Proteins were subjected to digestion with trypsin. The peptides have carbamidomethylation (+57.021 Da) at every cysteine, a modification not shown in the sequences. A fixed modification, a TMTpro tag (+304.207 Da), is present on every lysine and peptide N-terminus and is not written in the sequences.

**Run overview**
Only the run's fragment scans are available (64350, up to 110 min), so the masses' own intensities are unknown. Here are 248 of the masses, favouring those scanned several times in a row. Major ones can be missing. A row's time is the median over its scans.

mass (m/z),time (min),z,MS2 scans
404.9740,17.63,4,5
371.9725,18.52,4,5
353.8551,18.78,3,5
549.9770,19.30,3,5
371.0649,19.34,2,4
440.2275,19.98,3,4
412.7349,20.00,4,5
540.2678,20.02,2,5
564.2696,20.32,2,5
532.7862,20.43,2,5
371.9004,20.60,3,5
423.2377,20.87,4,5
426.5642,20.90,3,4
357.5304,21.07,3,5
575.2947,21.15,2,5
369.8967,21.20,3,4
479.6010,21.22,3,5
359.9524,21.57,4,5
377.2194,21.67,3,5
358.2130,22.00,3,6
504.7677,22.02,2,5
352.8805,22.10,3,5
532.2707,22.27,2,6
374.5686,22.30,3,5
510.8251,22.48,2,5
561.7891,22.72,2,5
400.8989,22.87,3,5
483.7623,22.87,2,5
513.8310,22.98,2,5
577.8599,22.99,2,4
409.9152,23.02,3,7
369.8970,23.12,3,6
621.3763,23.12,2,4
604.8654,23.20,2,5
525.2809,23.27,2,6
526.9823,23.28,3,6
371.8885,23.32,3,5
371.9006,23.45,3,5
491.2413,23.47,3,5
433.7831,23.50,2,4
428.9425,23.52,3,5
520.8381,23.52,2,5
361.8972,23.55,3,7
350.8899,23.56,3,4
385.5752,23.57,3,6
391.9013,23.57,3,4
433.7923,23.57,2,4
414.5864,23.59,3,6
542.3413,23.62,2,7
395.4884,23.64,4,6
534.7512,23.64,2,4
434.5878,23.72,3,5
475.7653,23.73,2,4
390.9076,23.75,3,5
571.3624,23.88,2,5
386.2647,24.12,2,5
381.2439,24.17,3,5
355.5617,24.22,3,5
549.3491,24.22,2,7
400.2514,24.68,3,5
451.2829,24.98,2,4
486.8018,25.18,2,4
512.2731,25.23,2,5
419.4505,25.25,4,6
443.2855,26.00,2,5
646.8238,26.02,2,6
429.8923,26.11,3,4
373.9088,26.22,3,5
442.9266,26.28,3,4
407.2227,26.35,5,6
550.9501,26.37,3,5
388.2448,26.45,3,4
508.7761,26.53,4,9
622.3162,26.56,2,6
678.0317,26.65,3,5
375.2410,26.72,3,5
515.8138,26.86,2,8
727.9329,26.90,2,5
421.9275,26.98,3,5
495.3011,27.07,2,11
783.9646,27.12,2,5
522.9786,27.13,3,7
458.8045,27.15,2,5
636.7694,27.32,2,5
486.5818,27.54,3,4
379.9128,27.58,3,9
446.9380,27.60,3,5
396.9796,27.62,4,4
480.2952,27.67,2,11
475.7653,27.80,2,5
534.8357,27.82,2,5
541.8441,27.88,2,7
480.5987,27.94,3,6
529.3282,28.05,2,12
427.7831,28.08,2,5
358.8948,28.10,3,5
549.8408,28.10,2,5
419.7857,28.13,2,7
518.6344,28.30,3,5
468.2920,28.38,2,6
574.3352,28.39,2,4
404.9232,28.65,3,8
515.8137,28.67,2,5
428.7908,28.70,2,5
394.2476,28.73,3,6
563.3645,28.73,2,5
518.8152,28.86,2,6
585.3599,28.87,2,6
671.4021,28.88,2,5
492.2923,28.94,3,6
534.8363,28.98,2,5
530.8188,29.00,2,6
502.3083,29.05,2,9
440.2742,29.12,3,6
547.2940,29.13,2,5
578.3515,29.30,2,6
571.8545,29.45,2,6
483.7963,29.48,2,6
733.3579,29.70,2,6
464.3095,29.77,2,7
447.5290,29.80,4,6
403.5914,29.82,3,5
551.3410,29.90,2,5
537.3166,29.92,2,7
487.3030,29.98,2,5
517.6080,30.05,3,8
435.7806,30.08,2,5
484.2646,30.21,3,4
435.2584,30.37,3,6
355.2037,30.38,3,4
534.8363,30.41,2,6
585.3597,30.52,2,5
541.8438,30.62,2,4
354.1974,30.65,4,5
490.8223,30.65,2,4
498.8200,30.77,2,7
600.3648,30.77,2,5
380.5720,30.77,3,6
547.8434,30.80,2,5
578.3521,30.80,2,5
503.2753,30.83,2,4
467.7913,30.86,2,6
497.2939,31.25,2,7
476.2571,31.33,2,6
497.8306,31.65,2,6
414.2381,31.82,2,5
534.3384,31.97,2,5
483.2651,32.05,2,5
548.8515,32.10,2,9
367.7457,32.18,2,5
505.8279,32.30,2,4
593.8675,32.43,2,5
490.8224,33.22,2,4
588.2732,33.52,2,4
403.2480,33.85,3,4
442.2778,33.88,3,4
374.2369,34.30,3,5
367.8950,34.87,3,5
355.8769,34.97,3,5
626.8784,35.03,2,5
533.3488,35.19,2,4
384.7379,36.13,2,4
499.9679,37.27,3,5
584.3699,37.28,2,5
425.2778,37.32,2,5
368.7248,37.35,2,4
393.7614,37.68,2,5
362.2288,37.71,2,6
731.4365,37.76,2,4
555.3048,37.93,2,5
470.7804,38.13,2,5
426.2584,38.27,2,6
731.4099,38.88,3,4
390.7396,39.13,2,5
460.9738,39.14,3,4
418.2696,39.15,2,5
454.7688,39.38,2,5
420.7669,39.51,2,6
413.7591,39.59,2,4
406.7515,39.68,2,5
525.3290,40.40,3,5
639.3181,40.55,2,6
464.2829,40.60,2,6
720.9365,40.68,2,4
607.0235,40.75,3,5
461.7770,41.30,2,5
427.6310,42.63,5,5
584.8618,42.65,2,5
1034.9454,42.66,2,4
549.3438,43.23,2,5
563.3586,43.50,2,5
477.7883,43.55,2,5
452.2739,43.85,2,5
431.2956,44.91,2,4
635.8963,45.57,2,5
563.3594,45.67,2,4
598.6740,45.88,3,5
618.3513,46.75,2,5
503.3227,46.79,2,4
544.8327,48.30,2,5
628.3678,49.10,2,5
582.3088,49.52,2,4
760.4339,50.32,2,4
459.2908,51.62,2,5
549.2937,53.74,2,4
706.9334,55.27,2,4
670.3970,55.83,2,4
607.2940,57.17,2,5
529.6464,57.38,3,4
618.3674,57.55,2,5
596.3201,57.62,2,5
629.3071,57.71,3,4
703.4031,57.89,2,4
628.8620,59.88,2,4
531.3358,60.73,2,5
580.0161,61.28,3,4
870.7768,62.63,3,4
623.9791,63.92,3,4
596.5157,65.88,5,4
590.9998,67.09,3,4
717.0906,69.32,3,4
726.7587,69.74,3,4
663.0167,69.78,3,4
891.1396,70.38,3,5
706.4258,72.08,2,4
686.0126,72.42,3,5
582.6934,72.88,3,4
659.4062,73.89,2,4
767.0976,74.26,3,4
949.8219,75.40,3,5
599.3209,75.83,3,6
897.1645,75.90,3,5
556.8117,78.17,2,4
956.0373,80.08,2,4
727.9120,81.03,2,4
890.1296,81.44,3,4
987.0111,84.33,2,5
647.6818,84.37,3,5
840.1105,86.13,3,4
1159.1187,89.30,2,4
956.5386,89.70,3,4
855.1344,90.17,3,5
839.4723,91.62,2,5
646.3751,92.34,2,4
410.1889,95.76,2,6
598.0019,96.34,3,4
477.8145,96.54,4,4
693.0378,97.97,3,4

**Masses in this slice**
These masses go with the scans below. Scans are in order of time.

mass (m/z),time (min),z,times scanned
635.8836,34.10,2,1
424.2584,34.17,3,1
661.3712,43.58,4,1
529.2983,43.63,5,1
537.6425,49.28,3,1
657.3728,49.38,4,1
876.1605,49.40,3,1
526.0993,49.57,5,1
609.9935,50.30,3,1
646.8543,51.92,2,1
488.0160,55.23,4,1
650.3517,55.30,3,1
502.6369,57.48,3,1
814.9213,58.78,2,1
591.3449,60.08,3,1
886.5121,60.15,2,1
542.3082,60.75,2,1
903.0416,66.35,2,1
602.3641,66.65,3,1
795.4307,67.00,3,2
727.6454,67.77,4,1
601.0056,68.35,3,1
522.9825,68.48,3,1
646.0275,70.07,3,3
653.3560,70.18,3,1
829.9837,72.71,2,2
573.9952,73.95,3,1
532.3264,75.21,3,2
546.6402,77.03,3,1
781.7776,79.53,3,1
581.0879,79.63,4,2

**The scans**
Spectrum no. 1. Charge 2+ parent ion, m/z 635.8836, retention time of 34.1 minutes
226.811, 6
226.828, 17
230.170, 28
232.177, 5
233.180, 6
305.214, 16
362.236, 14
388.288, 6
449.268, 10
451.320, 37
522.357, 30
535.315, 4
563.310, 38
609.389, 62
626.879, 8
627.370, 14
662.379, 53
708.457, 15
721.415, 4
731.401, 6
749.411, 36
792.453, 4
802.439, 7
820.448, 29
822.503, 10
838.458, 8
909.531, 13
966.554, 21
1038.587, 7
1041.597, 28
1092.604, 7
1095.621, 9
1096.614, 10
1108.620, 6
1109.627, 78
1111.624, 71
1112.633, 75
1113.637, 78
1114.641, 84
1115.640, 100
Identified fragments: 451.320 = y1 | 522.357 = y2 | 609.389 = y3 | 708.457 = y4 | 822.503 = y5 | 909.531 = y6 | 362.236 = b1 | 449.268 = b2 | 563.310 = b3 | 662.379 = b4 | 749.411 = b5 | 820.448 = b6 | 731.401 = b5-H2O | 802.439 = b6-H2O | 535.315 = a3 | 721.415 = a5 | 792.453 = a6 | 626.879 = parent-H2O²⁺ | 627.370 = parent-NH3²⁺ | 305.214 = cleaved tag
Best candidate: GSNVSAK
Estimated probability: 99%
Lower-ranked matches: none close

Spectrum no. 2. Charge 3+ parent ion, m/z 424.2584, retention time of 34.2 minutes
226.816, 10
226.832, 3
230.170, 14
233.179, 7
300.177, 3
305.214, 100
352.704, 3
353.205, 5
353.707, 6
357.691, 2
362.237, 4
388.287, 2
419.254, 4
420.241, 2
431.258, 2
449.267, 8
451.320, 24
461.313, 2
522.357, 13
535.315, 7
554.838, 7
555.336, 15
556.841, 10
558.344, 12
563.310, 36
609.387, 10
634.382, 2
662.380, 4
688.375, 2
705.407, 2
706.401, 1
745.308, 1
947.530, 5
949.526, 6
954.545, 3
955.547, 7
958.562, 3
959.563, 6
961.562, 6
Same neutral mass as scan 1, at another charge and at about the same time. Recurring here: that scan's b1, b2, b3, b4, y1, y2 and y3.
Identified fragments: 451.320 = y1 | 522.357 = y2 | 609.387 = y3 | 362.237 = b1 | 449.267 = b2 | 563.310 = b3 | 662.380 = b4 | 431.258 = b2-H2O | 535.315 = a3 | 634.382 = a4 | 305.214 = cleaved tag
Best candidate: GSNVSAK
Estimated probability: 99%
Lower-ranked matches: none close

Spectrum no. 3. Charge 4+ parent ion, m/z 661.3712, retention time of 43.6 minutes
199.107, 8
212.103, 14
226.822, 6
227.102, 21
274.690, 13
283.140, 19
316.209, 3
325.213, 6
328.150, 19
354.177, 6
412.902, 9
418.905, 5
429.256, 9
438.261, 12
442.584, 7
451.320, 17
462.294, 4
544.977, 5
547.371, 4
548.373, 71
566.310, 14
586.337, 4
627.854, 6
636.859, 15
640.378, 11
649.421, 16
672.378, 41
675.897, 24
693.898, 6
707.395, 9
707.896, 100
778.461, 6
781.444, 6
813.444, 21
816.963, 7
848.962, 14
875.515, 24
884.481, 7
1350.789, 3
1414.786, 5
Identified fragments: 451.320 = y1 | 548.373 = y2 | 274.690 = y2²⁺ | 649.421 = y3 | 325.213 = y3²⁺ | 778.461 = y4 | 875.515 = y5 | 438.261 = y5²⁺ | 462.294 = b3²⁺ | 586.337 = b5²⁺ | 636.859 = b6²⁺ | 672.378 = b7²⁺ | 1414.786 = b8 | 707.896 = b8²⁺ | 813.444 = b10²⁺ | 848.962 = b11²⁺ | 884.481 = b12²⁺ | 316.209 = y3-H2O²⁺ | 429.256 = y5-H2O²⁺ | 627.854 = b6-H2O²⁺ | 1350.789 = b8-CH4SO | 199.107 = int TP | 212.103 = int PN | 227.102 = int PE | 283.140 = int APN | 328.150 = int PET | 354.177 = int AAPN
Best candidate: KGEM(ox)TTAAPNAAPETPK
Estimated probability: 99%
Lower-ranked matches: none close

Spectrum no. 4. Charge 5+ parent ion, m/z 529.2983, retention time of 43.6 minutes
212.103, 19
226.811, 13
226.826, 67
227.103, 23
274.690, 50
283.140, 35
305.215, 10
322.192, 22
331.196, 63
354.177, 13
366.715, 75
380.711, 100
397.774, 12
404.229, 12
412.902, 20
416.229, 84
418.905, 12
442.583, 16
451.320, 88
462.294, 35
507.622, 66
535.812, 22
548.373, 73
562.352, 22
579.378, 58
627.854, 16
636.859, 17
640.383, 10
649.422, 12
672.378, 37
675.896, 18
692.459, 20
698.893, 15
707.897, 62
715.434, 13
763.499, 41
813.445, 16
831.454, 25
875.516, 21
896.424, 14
Same neutral mass as scan 3, in a different charge state and at about the same time. Shared peaks include that scan's b7²⁺, b8²⁺, b10²⁺, y1, y2, y2²⁺, y3 and y5.
Identified fragments: 451.320 = y1 | 548.373 = y2 | 274.690 = y2²⁺ | 649.422 = y3 | 875.516 = y5 | 397.774 = b2²⁺ | 462.294 = b3²⁺ | 535.812 = b4²⁺ | 636.859 = b6²⁺ | 672.378 = b7²⁺ | 707.897 = b8²⁺ | 813.445 = b10²⁺ | 627.854 = b6-H2O²⁺ | 698.893 = b8-H2O²⁺ | 283.140 = int APN | 354.177 = int AAPN | 305.215 = cleaved tag
Best candidate: KGEM(ox)TTAAPNAAPETPK
Estimated probability: 99%
Lower-ranked matches: none close

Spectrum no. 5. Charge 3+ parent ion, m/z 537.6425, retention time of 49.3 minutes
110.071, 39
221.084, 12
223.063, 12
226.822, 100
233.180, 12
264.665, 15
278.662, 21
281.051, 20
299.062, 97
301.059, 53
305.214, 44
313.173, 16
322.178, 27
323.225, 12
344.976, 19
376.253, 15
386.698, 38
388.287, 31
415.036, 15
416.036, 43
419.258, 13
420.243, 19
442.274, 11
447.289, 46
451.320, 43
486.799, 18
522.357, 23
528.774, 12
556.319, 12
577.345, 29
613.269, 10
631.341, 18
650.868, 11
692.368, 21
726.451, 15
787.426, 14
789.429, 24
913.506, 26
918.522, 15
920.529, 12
Identified fragments: 451.320 = y1 | 522.357 = y2 | 726.451 = y4 | 442.274 = b1 | 556.319 = b2 | 278.662 = b2²⁺ | 322.178 = b3²⁺ | 386.698 = b4²⁺ | 313.173 = b3-H2O²⁺ | 110.071 = H immonium | 305.214 = cleaved tag
Best candidate: HNSEIGFAK
Estimated probability: 99%
Lower-ranked matches: none close

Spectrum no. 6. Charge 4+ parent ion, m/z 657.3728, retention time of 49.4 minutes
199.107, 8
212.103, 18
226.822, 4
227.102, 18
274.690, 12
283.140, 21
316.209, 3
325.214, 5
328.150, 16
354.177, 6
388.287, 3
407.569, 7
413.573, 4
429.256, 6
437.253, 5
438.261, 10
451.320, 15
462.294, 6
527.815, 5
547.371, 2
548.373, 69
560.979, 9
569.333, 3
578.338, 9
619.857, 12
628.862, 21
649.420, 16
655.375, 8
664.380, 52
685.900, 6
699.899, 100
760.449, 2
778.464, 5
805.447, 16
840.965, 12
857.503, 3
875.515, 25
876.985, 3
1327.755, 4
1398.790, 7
Compared with scan 4, the neutral mass is about 15.99 Da lighter. Recurring here: that scan's b3²⁺, y1, y2, y2²⁺, y3 and y5. Moved by the same mass, divided by the ion's charge: that scan's b4²⁺ to 527.815, b6²⁺ to 628.862, b7²⁺ to 664.380, b8²⁺ to 699.899, b10²⁺ to 805.447.
Identified fragments: 451.320 = y1 | 548.373 = y2 | 274.690 = y2²⁺ | 649.420 = y3 | 325.214 = y3²⁺ | 778.464 = y4 | 875.515 = y5 | 438.261 = y5²⁺ | 462.294 = b3²⁺ | 527.815 = b4²⁺ | 578.338 = b5²⁺ | 628.862 = b6²⁺ | 1327.755 = b7 | 664.380 = b7²⁺ | 1398.790 = b8 | 699.899 = b8²⁺ | 805.447 = b10²⁺ | 840.965 = b11²⁺ | 316.209 = y3-H2O²⁺ | 760.449 = y4-H2O | 857.503 = y5-H2O | 429.256 = y5-H2O²⁺ | 569.333 = b5-H2O²⁺ | 619.857 = b6-H2O²⁺ | 655.375 = b7-H2O²⁺ | 199.107 = int TP | 212.103 = int PN | 227.102 = int PE | 283.140 = int APN | 328.150 = int PET | 354.177 = int AAPN
Best candidate: KGEMTTAAPNAAPETPK
Estimated probability: 99%
Lower-ranked matches: none close

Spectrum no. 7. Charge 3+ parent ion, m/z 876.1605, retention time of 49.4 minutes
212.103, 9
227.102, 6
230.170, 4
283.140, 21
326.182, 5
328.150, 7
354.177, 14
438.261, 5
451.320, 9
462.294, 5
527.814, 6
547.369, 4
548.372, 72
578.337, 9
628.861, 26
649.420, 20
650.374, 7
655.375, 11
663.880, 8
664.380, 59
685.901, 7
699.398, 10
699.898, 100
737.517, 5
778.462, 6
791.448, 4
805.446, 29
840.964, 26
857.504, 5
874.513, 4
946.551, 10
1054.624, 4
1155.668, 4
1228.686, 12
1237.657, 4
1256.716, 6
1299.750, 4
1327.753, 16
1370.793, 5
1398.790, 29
The same neutral mass as scan 6, in a different charge state and at about the same time. Recurring here: that scan's b8²⁺, b10²⁺, b11²⁺, y1, y2, y3, y4 and y5²⁺.
Identified fragments: 451.320 = y1 | 548.372 = y2 | 649.420 = y3 | 778.462 = y4 | 438.261 = y5²⁺ | 946.551 = y6 | 1228.686 = y9 | 737.517 = b1 | 462.294 = b3²⁺ | 1054.624 = b4 | 527.814 = b4²⁺ | 1155.668 = b5 | 578.337 = b5²⁺ | 1256.716 = b6 | 628.861 = b6²⁺ | 1327.753 = b7 | 664.380 = b7²⁺ | 1398.790 = b8 | 699.898 = b8²⁺ | 805.446 = b10²⁺ | 840.964 = b11²⁺ | 857.504 = y5-H2O | 655.375 = b7-H2O²⁺ | 1299.750 = a7 | 1370.793 = a8 | 212.103 = int PN | 227.102 = int PE | 283.140 = int APN | 328.150 = int PET | 354.177 = int AAPN
Best candidate: KGEMTTAAPNAAPETPK
Estimated probability: 99%
Lower-ranked matches: none close

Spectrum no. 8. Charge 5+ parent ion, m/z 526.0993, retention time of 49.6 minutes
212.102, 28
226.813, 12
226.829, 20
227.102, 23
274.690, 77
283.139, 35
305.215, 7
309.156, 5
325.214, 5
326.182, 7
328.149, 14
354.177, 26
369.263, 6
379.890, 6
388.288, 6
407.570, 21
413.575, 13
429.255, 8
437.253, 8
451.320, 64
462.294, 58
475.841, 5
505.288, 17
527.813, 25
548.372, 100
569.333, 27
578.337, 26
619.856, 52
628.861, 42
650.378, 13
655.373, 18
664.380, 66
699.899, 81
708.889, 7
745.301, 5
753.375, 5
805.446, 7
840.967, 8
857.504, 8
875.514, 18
Same neutral mass as scan 7, at another charge and at about the same time. Shared peaks include scan 7's b5²⁺, b6²⁺, b7²⁺, b8²⁺, b10²⁺, b11²⁺, y1 and y2.
Identified fragments: 451.320 = y1 | 548.372 = y2 | 274.690 = y2²⁺ | 325.214 = y3²⁺ | 875.514 = y5 | 369.263 = b1²⁺ | 462.294 = b3²⁺ | 527.813 = b4²⁺ | 578.337 = b5²⁺ | 628.861 = b6²⁺ | 664.380 = b7²⁺ | 699.899 = b8²⁺ | 805.446 = b10²⁺ | 840.967 = b11²⁺ | 857.504 = y5-H2O | 429.255 = y5-H2O²⁺ | 569.333 = b5-H2O²⁺ | 619.856 = b6-H2O²⁺ | 655.373 = b7-H2O²⁺ | 212.102 = int PN | 227.102 = int PE | 283.139 = int APN | 328.149 = int PET | 354.177 = int AAPN | 305.215 = cleaved tag
Best candidate: KGEMTTAAPNAAPETPK
Estimated probability: 99%
Lower-ranked matches: none close

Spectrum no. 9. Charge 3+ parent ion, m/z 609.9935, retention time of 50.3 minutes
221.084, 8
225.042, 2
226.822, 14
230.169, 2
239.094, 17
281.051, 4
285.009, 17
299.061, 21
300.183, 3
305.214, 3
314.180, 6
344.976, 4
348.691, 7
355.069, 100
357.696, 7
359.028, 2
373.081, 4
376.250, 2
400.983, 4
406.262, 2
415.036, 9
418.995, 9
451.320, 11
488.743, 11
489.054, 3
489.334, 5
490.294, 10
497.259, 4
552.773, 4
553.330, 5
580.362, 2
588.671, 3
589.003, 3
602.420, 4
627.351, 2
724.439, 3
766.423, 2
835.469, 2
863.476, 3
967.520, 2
Identified fragments: 451.320 = y1 | 724.439 = y3 | 967.520 = y5 | 376.250 = b1 | 490.294 = b2 | 627.351 = b3 | 314.180 = b3²⁺ | 357.696 = b4²⁺ | 488.743 = b6²⁺ | 552.773 = b7²⁺ | 835.469 = y4-NH3 | 348.691 = b4-H2O²⁺ | 305.214 = cleaved tag
Best candidate: ANHSFDQLCK
Estimated probability: 99%
Lower-ranked matches: none close

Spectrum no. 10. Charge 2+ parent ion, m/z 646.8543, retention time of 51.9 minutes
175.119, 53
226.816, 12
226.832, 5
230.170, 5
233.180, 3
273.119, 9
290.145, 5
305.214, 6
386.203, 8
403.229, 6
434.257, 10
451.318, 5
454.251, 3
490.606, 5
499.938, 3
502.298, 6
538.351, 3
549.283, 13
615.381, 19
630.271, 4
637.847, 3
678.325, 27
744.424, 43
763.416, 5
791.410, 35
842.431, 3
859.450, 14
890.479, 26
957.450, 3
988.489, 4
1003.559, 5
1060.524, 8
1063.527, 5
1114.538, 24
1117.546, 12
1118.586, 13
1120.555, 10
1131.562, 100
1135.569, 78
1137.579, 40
Identified fragments: 175.119 = y1 | 290.145 = y2 | 403.229 = y3 | 502.298 = y4 | 615.381 = y5 | 744.424 = y6 | 859.450 = y7 | 434.257 = b1 | 549.283 = b2 | 678.325 = b3 | 791.410 = b4 | 890.479 = b5 | 1003.559 = b6 | 1118.586 = b7 | 273.119 = y2-NH3 | 386.203 = y3-NH3 | 842.431 = y7-NH3 | 763.416 = a4 | 637.847 = parent-H2O²⁺ | 305.214 = cleaved tag
Best candidate: EDEIVIDR
Estimated probability: 99%
Lower-ranked matches: none close

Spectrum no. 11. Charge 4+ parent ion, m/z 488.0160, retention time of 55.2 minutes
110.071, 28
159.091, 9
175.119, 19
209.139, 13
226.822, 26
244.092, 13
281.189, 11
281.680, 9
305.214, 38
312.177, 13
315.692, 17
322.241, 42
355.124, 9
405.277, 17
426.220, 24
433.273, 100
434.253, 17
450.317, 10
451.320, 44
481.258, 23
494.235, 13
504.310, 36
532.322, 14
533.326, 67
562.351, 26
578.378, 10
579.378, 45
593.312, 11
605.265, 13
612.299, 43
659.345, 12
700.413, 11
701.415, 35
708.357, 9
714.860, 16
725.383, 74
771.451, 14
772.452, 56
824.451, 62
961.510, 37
Identified fragments: 175.119 = y1 | 312.177 = y2 | 426.220 = y3 | 612.299 = y4 | 725.383 = y5 | 824.451 = y6 | 961.510 = y7 | 481.258 = y7²⁺ | 659.345 = y10²⁺ | 433.273 = b1 | 504.310 = b2 | 708.357 = y5-NH3 | 593.312 = y9-NH3²⁺ | 714.860 = y11-NH3²⁺ | 405.277 = a1 | 244.092 = int QD | 494.235 = int DQLH | 110.071 = H immonium | 159.091 = W immonium | 305.214 = cleaved tag
Best candidate: QAQDQLHVLWNHR
Estimated probability: 99%
Lower-ranked matches: none close

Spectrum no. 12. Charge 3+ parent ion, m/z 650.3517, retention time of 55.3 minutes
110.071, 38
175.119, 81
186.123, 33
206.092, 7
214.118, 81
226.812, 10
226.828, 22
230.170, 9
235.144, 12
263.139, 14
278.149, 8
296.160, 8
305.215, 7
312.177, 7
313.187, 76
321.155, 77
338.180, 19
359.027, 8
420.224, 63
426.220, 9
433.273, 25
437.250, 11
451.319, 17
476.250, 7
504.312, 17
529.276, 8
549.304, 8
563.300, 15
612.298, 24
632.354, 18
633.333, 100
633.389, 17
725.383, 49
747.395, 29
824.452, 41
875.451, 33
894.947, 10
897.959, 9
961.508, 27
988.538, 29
The same neutral mass as scan 11, at another charge and at about the same time. The peaks in common include scan 11's b2, y1, y2, y3, y4, y5, y6 and y7.
Identified fragments: 175.119 = y1 | 312.177 = y2 | 426.220 = y3 | 612.298 = y4 | 725.383 = y5 | 824.452 = y6 | 961.508 = y7 | 433.273 = b1 | 504.312 = b2 | 747.395 = b4 | 875.451 = b5 | 988.538 = b6 | 563.300 = b7²⁺ | 110.071 = H immonium | 305.215 = cleaved tag
Best candidate: QAQDQLHVLWNHR
Estimated probability: 99%
Lower-ranked matches: none close

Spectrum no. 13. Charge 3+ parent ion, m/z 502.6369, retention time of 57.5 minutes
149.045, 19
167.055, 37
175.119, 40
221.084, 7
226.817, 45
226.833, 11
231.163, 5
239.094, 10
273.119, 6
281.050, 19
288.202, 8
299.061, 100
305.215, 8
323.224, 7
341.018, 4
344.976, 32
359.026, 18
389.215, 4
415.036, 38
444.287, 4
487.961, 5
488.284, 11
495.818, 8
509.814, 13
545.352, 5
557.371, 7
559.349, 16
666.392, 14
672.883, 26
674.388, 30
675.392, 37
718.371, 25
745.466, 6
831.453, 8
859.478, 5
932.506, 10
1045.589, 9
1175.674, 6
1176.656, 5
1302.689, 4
Identified fragments: 175.119 = y1 | 389.215 = y3 | 488.284 = y4 | 718.371 = y6 | 831.453 = y7 | 932.506 = y8 | 1045.589 = y9 | 231.163 = b1²⁺ | 509.814 = b6²⁺ | 559.349 = b7²⁺ | 666.392 = b9²⁺ | 273.119 = y2-NH3 | 557.371 = b2-NH3 | 305.215 = cleaved tag
Best candidate: RITITEVVDR
Estimated probability: 99%
Lower-ranked matches: none close

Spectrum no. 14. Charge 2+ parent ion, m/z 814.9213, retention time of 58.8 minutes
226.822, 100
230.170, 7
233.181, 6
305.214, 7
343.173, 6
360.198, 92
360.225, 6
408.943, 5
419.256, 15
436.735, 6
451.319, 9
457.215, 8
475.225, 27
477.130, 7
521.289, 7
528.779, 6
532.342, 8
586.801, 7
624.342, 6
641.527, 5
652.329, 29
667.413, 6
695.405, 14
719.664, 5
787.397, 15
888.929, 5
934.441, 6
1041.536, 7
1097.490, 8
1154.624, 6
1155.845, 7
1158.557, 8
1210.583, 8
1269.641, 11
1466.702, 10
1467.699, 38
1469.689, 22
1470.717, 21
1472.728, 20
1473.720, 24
Identified fragments: 360.198 = y3 | 475.225 = y4 | 934.441 = y8 | 1097.490 = y9 | 1210.583 = y10 | 419.256 = b1 | 532.342 = b2 | 695.405 = b3 | 1041.536 = b6 | 1154.624 = b7 | 1269.641 = b8 | 343.173 = y3-NH3 | 457.215 = y4-H2O | 667.413 = a3 | 305.214 = cleaved tag
Best candidate: NLYMTNIN(deam)ANR
Estimated probability: 99%
Lower-ranked matches: none close

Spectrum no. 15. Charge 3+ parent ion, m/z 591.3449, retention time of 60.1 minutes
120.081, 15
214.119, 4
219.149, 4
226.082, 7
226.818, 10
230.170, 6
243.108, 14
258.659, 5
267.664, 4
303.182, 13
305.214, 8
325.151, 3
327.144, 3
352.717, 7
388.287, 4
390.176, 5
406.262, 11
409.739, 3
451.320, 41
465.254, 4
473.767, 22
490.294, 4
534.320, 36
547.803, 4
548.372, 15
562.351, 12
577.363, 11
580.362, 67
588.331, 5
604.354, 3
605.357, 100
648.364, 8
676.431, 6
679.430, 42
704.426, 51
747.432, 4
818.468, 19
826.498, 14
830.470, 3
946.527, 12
Identified fragments: 451.320 = y1 | 580.362 = y2 | 679.430 = y3 | 826.498 = y4 | 406.262 = b1 | 534.320 = b2 | 605.357 = b3 | 704.426 = b4 | 818.468 = b5 | 946.527 = b6 | 562.351 = y2-H2O | 588.331 = b3-NH3 | 577.363 = a3 | 676.431 = a4 | 214.119 = int VN | 243.108 = int NQ | 390.176 = int NQF | 120.081 = F immonium | 305.214 = cleaved tag
Best candidate: TQAVNQFVEK
Estimated probability: 99%
Lower-ranked matches: none close

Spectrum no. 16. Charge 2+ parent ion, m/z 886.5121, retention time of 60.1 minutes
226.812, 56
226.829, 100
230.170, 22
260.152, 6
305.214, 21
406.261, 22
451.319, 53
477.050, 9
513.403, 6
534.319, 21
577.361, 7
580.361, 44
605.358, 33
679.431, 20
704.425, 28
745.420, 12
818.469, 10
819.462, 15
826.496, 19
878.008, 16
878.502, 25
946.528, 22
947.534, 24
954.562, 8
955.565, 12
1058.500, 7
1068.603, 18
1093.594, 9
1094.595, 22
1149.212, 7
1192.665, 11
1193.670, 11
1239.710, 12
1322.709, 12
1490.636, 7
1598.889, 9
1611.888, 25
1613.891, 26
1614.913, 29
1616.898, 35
The same neutral mass as scan 15, at another charge and at about the same time. The peaks in common include that scan's b3, b4, b5, b6, y1, y2, y3 and y4.
Identified fragments: 451.319 = y1 | 580.361 = y2 | 679.431 = y3 | 826.496 = y4 | 954.562 = y5 | 1068.603 = y6 | 406.261 = b1 | 534.319 = b2 | 605.358 = b3 | 704.425 = b4 | 818.469 = b5 | 946.528 = b6 | 1093.594 = b7 | 1192.665 = b8 | 577.361 = a3 | 878.008 = parent-NH3²⁺ | 305.214 = cleaved tag | 947.534 = b6+i | 1193.670 = b8+i
Best candidate: TQAVNQFVEK
Estimated probability: 99%
Lower-ranked matches: none close

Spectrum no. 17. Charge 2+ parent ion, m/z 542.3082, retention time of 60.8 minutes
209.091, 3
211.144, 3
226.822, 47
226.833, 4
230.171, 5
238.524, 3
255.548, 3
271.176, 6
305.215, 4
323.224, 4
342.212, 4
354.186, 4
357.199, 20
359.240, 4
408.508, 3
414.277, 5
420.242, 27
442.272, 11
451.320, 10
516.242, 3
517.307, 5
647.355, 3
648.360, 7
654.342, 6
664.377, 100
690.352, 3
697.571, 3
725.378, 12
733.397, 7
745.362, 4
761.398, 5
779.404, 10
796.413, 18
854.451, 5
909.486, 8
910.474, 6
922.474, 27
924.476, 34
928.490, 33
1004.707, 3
Identified fragments: 359.240 = y3 | 517.307 = y5 | 664.377 = y6 | 420.242 = b1 | 654.342 = b3 | 725.378 = b4 | 796.413 = b5 | 909.486 = b6 | 271.176 = y2-NH3 | 342.212 = y3-NH3 | 647.355 = y6-NH3 | 305.215 = cleaved tag
Best candidate: N(deam)FSAALR
Estimated probability: 99%
Lower-ranked matches: none close

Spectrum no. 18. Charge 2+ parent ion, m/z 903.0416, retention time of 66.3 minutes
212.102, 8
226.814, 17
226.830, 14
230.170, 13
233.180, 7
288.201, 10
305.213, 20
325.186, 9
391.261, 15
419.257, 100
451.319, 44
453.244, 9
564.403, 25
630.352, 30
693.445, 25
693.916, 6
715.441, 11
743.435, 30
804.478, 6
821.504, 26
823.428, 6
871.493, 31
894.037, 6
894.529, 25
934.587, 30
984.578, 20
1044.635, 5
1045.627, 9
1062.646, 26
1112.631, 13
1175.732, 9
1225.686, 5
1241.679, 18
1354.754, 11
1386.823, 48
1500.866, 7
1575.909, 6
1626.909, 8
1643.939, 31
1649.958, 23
Identified fragments: 451.319 = y1 | 564.403 = y2 | 693.445 = y3 | 821.504 = y4 | 934.587 = y5 | 1062.646 = y6 | 1175.732 = y7 | 1386.823 = y9 | 693.916 = y9²⁺ | 419.257 = b1 | 630.352 = b3 | 743.435 = b4 | 871.493 = b5 | 984.578 = b6 | 1112.631 = b7 | 1241.679 = b8 | 1354.754 = b9 | 804.478 = y4-NH3 | 1044.635 = y6-H2O | 1045.627 = y6-NH3 | 391.261 = a1 | 715.441 = a4 | 894.037 = parent-H2O²⁺ | 894.529 = parent-NH3²⁺ | 212.102 = int PN | 325.186 = int PNI | 453.244 = int PNIQ | 305.213 = cleaved tag
Best candidate: NPNIQLQELK
Estimated probability: 99%
Lower-ranked matches: none close

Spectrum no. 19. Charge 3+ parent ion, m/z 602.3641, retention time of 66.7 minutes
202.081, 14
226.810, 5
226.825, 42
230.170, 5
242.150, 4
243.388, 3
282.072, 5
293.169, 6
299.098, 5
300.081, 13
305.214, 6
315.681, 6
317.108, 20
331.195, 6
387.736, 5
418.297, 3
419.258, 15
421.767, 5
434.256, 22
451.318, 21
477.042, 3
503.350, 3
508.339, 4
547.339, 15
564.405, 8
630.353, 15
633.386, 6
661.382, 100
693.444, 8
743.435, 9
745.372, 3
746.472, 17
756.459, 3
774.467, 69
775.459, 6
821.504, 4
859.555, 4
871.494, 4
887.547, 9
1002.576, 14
Same neutral mass as scan 18, in a different charge state and at about the same time. The peaks in common include that scan's b1, b3, b4, b5, y1, y2, y3 and y4.
Identified fragments: 451.318 = y1 | 564.405 = y2 | 693.444 = y3 | 821.504 = y4 | 419.258 = b1 | 630.353 = b3 | 743.435 = b4 | 871.494 = b5 | 305.214 = cleaved tag
Best candidate: NPNIQLQELK
Estimated probability: 99%
Lower-ranked matches: none close

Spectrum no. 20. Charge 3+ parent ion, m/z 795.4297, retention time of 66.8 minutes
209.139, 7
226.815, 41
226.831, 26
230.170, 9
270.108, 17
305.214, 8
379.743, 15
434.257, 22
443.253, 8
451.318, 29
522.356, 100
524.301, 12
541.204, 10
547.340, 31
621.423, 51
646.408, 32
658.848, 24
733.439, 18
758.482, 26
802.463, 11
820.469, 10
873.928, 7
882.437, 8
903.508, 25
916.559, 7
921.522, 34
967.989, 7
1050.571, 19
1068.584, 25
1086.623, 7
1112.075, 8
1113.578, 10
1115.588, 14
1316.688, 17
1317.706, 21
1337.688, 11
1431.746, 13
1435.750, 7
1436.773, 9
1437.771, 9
Identified fragments: 451.318 = y1 | 522.356 = y2 | 621.423 = y3 | 758.482 = y4 | 379.743 = y4²⁺ | 916.559 = y6 | 524.301 = y7²⁺ | 1316.688 = y10 | 658.848 = y10²⁺ | 434.257 = b1 | 547.340 = b2 | 646.408 = b3 | 733.439 = b4 | 820.469 = b5 | 921.522 = b6 | 1068.584 = b7 | 1337.688 = b10 | 882.437 = b14²⁺ | 802.463 = b5-H2O | 903.508 = b6-H2O | 1050.571 = b7-H2O | 270.108 = int PGD | 305.214 = cleaved tag
Best candidate: EIVSSTFPGDMGTHVAK
Estimated probability: 99%
Lower-ranked matches: none close

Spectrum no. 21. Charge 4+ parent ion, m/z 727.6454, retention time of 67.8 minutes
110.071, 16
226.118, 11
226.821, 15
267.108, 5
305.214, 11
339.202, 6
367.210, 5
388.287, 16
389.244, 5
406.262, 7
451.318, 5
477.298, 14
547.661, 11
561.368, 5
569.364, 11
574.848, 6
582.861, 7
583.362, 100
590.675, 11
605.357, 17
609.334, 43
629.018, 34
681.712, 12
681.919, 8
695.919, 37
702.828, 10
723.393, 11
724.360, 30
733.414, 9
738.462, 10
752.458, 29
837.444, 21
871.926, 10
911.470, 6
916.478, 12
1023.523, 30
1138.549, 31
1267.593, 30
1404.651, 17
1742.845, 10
Identified fragments: 609.334 = y5 | 724.360 = y6 | 837.444 = y7 | 1023.523 = y8 | 1138.549 = y9 | 1267.593 = y10 | 1404.651 = y11 | 702.828 = y11²⁺ | 1742.845 = y14 | 871.926 = y14²⁺ | 406.262 = b1 | 477.298 = b2 | 605.357 = b3 | 733.414 = b4 | 583.362 = b5²⁺ | 695.919 = b7²⁺ | 752.458 = b8²⁺ | 547.661 = b9³⁺ | 590.675 = b10³⁺ | 629.018 = b11³⁺ | 574.848 = b5-NH3²⁺ | 723.393 = parent-NH3⁴⁺ | 226.118 = int PQ | 267.108 = int HE | 339.202 = int PQL | 561.368 = int QK | 110.071 = H immonium | 305.214 = cleaved tag
Best candidate: TAQQKPQLHEDWIDSYALR
Estimated probability: 99%
Lower-ranked matches: none close

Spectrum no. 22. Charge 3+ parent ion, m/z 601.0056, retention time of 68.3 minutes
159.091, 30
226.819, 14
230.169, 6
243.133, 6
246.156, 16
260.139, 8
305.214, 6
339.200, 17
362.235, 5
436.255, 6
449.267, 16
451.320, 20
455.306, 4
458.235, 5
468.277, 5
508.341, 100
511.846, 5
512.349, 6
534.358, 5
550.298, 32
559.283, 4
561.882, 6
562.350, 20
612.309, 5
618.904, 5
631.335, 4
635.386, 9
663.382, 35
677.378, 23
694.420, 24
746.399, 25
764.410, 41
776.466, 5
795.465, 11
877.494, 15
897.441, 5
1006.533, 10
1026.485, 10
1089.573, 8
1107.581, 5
Identified fragments: 451.320 = y1 | 508.341 = y2 | 694.420 = y3 | 795.465 = y4 | 362.235 = b1 | 449.267 = b2 | 562.350 = b3 | 677.378 = b4 | 764.410 = b5 | 877.494 = b6 | 1006.533 = b7 | 1107.581 = b8 | 339.200 = y3-NH3²⁺ | 746.399 = b5-H2O | 1089.573 = b8-H2O | 534.358 = a3 | 243.133 = int LE | 159.091 = W immonium | 305.214 = cleaved tag
Best candidate: GSIN(deam)SLETWGK
Estimated probability: 99%
Lower-ranked matches: none close

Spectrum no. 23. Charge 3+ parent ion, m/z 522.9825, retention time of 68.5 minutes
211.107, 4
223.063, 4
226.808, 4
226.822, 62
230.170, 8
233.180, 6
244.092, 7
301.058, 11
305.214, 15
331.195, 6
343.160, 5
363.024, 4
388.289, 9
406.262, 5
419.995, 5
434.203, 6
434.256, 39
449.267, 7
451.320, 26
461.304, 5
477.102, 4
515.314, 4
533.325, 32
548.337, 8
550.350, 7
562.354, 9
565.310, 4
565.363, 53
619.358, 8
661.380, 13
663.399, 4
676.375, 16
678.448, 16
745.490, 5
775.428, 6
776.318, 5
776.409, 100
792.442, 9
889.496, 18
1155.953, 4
Identified fragments: 451.320 = y1 | 565.363 = y2 | 678.448 = y3 | 434.256 = b1 | 533.325 = b2 | 661.380 = b3 | 776.409 = b4 | 889.496 = b5 | 548.337 = y2-NH3 | 515.314 = b2-H2O | 406.262 = a1 | 244.092 = int QD | 343.160 = int VQD | 305.214 = cleaved tag
Best candidate: EVQDLLNK
Estimated probability: 99%
Lower-ranked matches: none close
Probable co-eluting peptide: SGLTEVGPTVFR, 3+, precursor 522.96. Ions: 449.267 = b2 | 562.354 = b3 | 619.358 = y5 | 663.399 = b4 | 676.375 = y6 | 792.442 = b5

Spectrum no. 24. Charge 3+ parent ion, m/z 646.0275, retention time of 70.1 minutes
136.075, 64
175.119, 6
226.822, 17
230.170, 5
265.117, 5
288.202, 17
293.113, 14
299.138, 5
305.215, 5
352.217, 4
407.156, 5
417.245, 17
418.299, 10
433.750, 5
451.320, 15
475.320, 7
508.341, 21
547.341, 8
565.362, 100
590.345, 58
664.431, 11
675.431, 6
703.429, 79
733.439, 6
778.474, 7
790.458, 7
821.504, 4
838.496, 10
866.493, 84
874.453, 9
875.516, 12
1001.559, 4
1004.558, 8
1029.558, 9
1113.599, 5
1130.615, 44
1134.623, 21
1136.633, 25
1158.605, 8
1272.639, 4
Identified fragments: 451.320 = y1 | 508.341 = y2 | 565.362 = y3 | 664.431 = y4 | 778.474 = y5 | 475.320 = b2 | 590.345 = b3 | 703.429 = b4 | 866.493 = b5 | 1029.558 = b6 | 1158.605 = b7 | 1272.639 = b8 | 675.431 = a4 | 838.496 = a5 | 1001.559 = a6 | 265.117 = int YE-CO | 293.113 = int YE | 407.156 = int YEN | 136.075 = Y immonium | 305.215 = cleaved tag
Best candidate: GIDIYYENVGGK
Estimated probability: 99%
Lower-ranked matches: none close

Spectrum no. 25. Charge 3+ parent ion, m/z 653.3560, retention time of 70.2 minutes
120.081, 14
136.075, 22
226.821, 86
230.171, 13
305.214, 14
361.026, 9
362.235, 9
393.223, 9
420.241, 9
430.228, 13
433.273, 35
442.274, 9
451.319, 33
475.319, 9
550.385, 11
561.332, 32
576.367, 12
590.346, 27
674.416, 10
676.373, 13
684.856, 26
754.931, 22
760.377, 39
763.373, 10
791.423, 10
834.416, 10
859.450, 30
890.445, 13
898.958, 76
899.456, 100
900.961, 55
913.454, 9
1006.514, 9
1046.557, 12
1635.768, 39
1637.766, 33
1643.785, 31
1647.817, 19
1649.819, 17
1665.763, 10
Identified fragments: -
Best candidate: none found

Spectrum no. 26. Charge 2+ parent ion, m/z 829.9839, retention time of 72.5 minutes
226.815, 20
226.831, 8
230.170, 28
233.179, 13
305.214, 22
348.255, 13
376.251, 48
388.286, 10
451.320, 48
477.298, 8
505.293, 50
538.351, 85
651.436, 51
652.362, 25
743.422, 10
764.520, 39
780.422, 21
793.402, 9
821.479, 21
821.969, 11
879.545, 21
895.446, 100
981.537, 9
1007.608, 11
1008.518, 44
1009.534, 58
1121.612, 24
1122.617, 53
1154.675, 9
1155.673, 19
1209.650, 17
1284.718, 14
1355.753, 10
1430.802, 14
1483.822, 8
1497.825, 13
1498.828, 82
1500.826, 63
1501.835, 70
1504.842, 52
Identified fragments: 451.320 = y1 | 538.351 = y2 | 651.436 = y3 | 764.520 = y4 | 879.545 = y5 | 1007.608 = y6 | 1154.675 = y7 | 376.251 = b1 | 505.293 = b2 | 652.362 = b3 | 780.422 = b4 | 895.446 = b5 | 1121.612 = b7 | 348.255 = a1 | 477.298 = a2 | 305.214 = cleaved tag
Best candidate: AEFQDIISK
Estimated probability: 99%
Lower-ranked matches: none close

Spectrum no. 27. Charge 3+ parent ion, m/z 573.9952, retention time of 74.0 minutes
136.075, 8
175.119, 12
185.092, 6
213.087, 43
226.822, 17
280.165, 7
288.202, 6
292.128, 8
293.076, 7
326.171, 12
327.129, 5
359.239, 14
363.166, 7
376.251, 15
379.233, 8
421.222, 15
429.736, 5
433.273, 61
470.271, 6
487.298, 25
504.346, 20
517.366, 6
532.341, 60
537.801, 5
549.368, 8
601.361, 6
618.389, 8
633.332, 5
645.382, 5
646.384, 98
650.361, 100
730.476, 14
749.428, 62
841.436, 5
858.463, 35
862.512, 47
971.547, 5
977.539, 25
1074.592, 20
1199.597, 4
Identified fragments: 175.119 = y1 | 288.202 = y2 | 359.239 = y3 | 487.298 = y4 | 650.361 = y5 | 749.428 = y6 | 862.512 = y7 | 977.539 = y8 | 1074.592 = y9 | 537.801 = y9²⁺ | 376.251 = b1 | 433.273 = b2 | 532.341 = b3 | 646.384 = b4 | 858.463 = b6 | 971.547 = b7 | 470.271 = y4-NH3 | 633.332 = y5-NH3 | 841.436 = b6-NH3 | 504.346 = a3 | 618.389 = a4 | 185.092 = int PD-CO | 213.087 = int PD | 292.128 = int YQ | 326.171 = int PDL | 327.129 = int NPD | 363.166 = int YQA | 136.075 = Y immonium
Best candidate: AGVNPDLVYQAIR
Estimated probability: 99%
Lower-ranked matches: none close

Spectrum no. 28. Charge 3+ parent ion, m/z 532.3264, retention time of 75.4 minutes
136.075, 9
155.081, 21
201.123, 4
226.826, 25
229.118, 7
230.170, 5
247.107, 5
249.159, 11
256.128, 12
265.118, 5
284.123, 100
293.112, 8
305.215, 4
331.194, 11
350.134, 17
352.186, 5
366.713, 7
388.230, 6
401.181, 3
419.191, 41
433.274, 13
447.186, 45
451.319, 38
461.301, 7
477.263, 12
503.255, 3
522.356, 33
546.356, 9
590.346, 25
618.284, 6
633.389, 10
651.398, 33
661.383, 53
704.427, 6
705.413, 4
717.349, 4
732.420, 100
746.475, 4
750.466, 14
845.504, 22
Identified fragments: 451.319 = y1 | 522.356 = y2 | 651.398 = y3 | 750.466 = y4 | 477.263 = b2 | 590.346 = b3 | 661.383 = b4 | 732.420 = b5 | 845.504 = b6 | 633.389 = y3-H2O | 704.427 = a5 | 201.123 = int DL-CO | 229.118 = int DL | 305.215 = cleaved tag
Best candidate: GDLAAIVEAK
Estimated probability: 99%
Lower-ranked matches: none close

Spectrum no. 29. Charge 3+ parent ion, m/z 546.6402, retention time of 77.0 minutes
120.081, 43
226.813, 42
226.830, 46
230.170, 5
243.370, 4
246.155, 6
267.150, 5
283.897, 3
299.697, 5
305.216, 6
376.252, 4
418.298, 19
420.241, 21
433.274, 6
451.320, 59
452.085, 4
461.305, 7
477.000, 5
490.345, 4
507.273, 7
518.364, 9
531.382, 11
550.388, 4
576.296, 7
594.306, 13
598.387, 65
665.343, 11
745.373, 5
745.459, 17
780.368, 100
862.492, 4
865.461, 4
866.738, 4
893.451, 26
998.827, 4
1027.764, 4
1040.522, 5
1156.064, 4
Identified fragments: 451.320 = y1 | 598.387 = y2 | 299.697 = y2²⁺ | 745.459 = y3 | 420.241 = b1 | 507.273 = b2 | 594.306 = b3 | 665.343 = b4 | 780.368 = b5 | 893.451 = b6 | 1040.522 = b7 | 576.296 = b3-H2O | 865.461 = a6 | 120.081 = F immonium | 305.216 = cleaved tag
Best candidate: N(deam)SSADLFFK
Estimated probability: 99%
Lower-ranked matches: none close

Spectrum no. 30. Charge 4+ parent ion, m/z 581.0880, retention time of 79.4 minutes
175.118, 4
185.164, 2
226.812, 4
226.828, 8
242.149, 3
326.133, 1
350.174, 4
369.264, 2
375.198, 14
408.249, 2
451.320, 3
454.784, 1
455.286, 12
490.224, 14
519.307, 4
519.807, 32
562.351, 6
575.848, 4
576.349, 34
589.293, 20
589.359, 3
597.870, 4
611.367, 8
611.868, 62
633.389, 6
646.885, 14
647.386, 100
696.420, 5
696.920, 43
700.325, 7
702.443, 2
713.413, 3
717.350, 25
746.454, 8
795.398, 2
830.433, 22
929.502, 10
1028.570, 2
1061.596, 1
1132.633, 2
Identified fragments: 175.118 = y1 | 375.198 = y3 | 490.224 = y4 | 589.293 = y5 | 717.350 = y6 | 830.433 = y7 | 929.502 = y8 | 1028.570 = y9 | 369.264 = b1²⁺ | 455.286 = b3²⁺ | 519.807 = b4²⁺ | 576.349 = b5²⁺ | 611.868 = b6²⁺ | 647.386 = b7²⁺ | 696.920 = b8²⁺ | 746.454 = b9²⁺ | 700.325 = y6-NH3 | 350.174 = y6-H2O²⁺ | 242.149 = int LQ
Best candidate: KGDEIAAVVLQVDAER
Estimated probability: 99%
Lower-ranked matches: none close

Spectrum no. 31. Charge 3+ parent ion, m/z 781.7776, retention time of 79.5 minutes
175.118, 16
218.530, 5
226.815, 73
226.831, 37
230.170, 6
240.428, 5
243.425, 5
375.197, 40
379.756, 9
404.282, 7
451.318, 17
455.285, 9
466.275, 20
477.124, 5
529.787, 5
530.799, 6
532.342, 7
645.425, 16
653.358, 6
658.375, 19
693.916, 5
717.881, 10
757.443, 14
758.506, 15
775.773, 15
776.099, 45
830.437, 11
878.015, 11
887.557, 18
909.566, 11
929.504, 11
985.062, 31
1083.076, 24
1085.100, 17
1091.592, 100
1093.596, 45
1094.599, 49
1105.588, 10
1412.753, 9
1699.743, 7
Against scan 30, the neutral mass is about 21.99 Da heavier. Shared peaks include that scan's b3²⁺, y1, y3, y7 and y8. Shifted by that mass, divided by the ion's charge: scan 30's b4²⁺ to 530.799, b7²⁺ to 658.375, b9²⁺ to 757.443.
Identified fragments: 175.118 = y1 | 375.197 = y3 | 830.437 = y7 | 929.504 = y8 | 717.881 = y13²⁺ | 909.566 = b3 | 455.285 = b3²⁺ | 530.799 = b4²⁺ | 658.375 = b7²⁺ | 757.443 = b9²⁺ | 878.015 = b11²⁺ | 985.062 = b13²⁺ | 1085.100 = b15²⁺ | 775.773 = parent-H2O³⁺ | 776.099 = parent-NH3³⁺
Best candidate: KGDEIAAVVLQVDAER, carrying a sodium ion in place of a proton (+21.982 Da) at an undetermined site
Estimated probability: 90%
Lower-ranked matches: none close

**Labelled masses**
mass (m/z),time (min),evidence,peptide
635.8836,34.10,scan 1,GSNVSAK
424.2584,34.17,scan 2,GSNVSAK
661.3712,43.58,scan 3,KGEM(ox)TTAAPNAAPETPK
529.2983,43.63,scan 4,KGEM(ox)TTAAPNAAPETPK
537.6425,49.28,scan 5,HNSEIGFAK
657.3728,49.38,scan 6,KGEMTTAAPNAAPETPK
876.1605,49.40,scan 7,KGEMTTAAPNAAPETPK
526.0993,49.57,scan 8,KGEMTTAAPNAAPETPK
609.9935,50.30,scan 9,ANHSFDQLCK
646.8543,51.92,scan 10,EDEIVIDR
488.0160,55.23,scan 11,QAQDQLHVLWNHR
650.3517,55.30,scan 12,QAQDQLHVLWNHR
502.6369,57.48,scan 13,RITITEVVDR
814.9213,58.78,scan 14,NLYMTNIN(deam)ANR
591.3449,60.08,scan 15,TQAVNQFVEK
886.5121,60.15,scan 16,TQAVNQFVEK
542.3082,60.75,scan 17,N(deam)FSAALR
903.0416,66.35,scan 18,NPNIQLQELK
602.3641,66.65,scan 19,NPNIQLQELK
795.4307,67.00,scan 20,EIVSSTFPGDMGTHVAK
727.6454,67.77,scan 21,TAQQKPQLHEDWIDSYALR
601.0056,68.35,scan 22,GSIN(deam)SLETWGK
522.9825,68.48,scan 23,EVQDLLNK
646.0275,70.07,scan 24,GIDIYYENVGGK
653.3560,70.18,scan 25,unknown
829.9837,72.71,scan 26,AEFQDIISK
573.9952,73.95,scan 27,AGVNPDLVYQAIR
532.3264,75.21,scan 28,GDLAAIVEAK
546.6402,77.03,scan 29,N(deam)SSADLFFK
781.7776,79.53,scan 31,KGDEIAAVVLQVDAER with a sodium ion in place of a proton (+21.982 Da); the site is not settled
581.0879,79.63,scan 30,KGDEIAAVVLQVDAER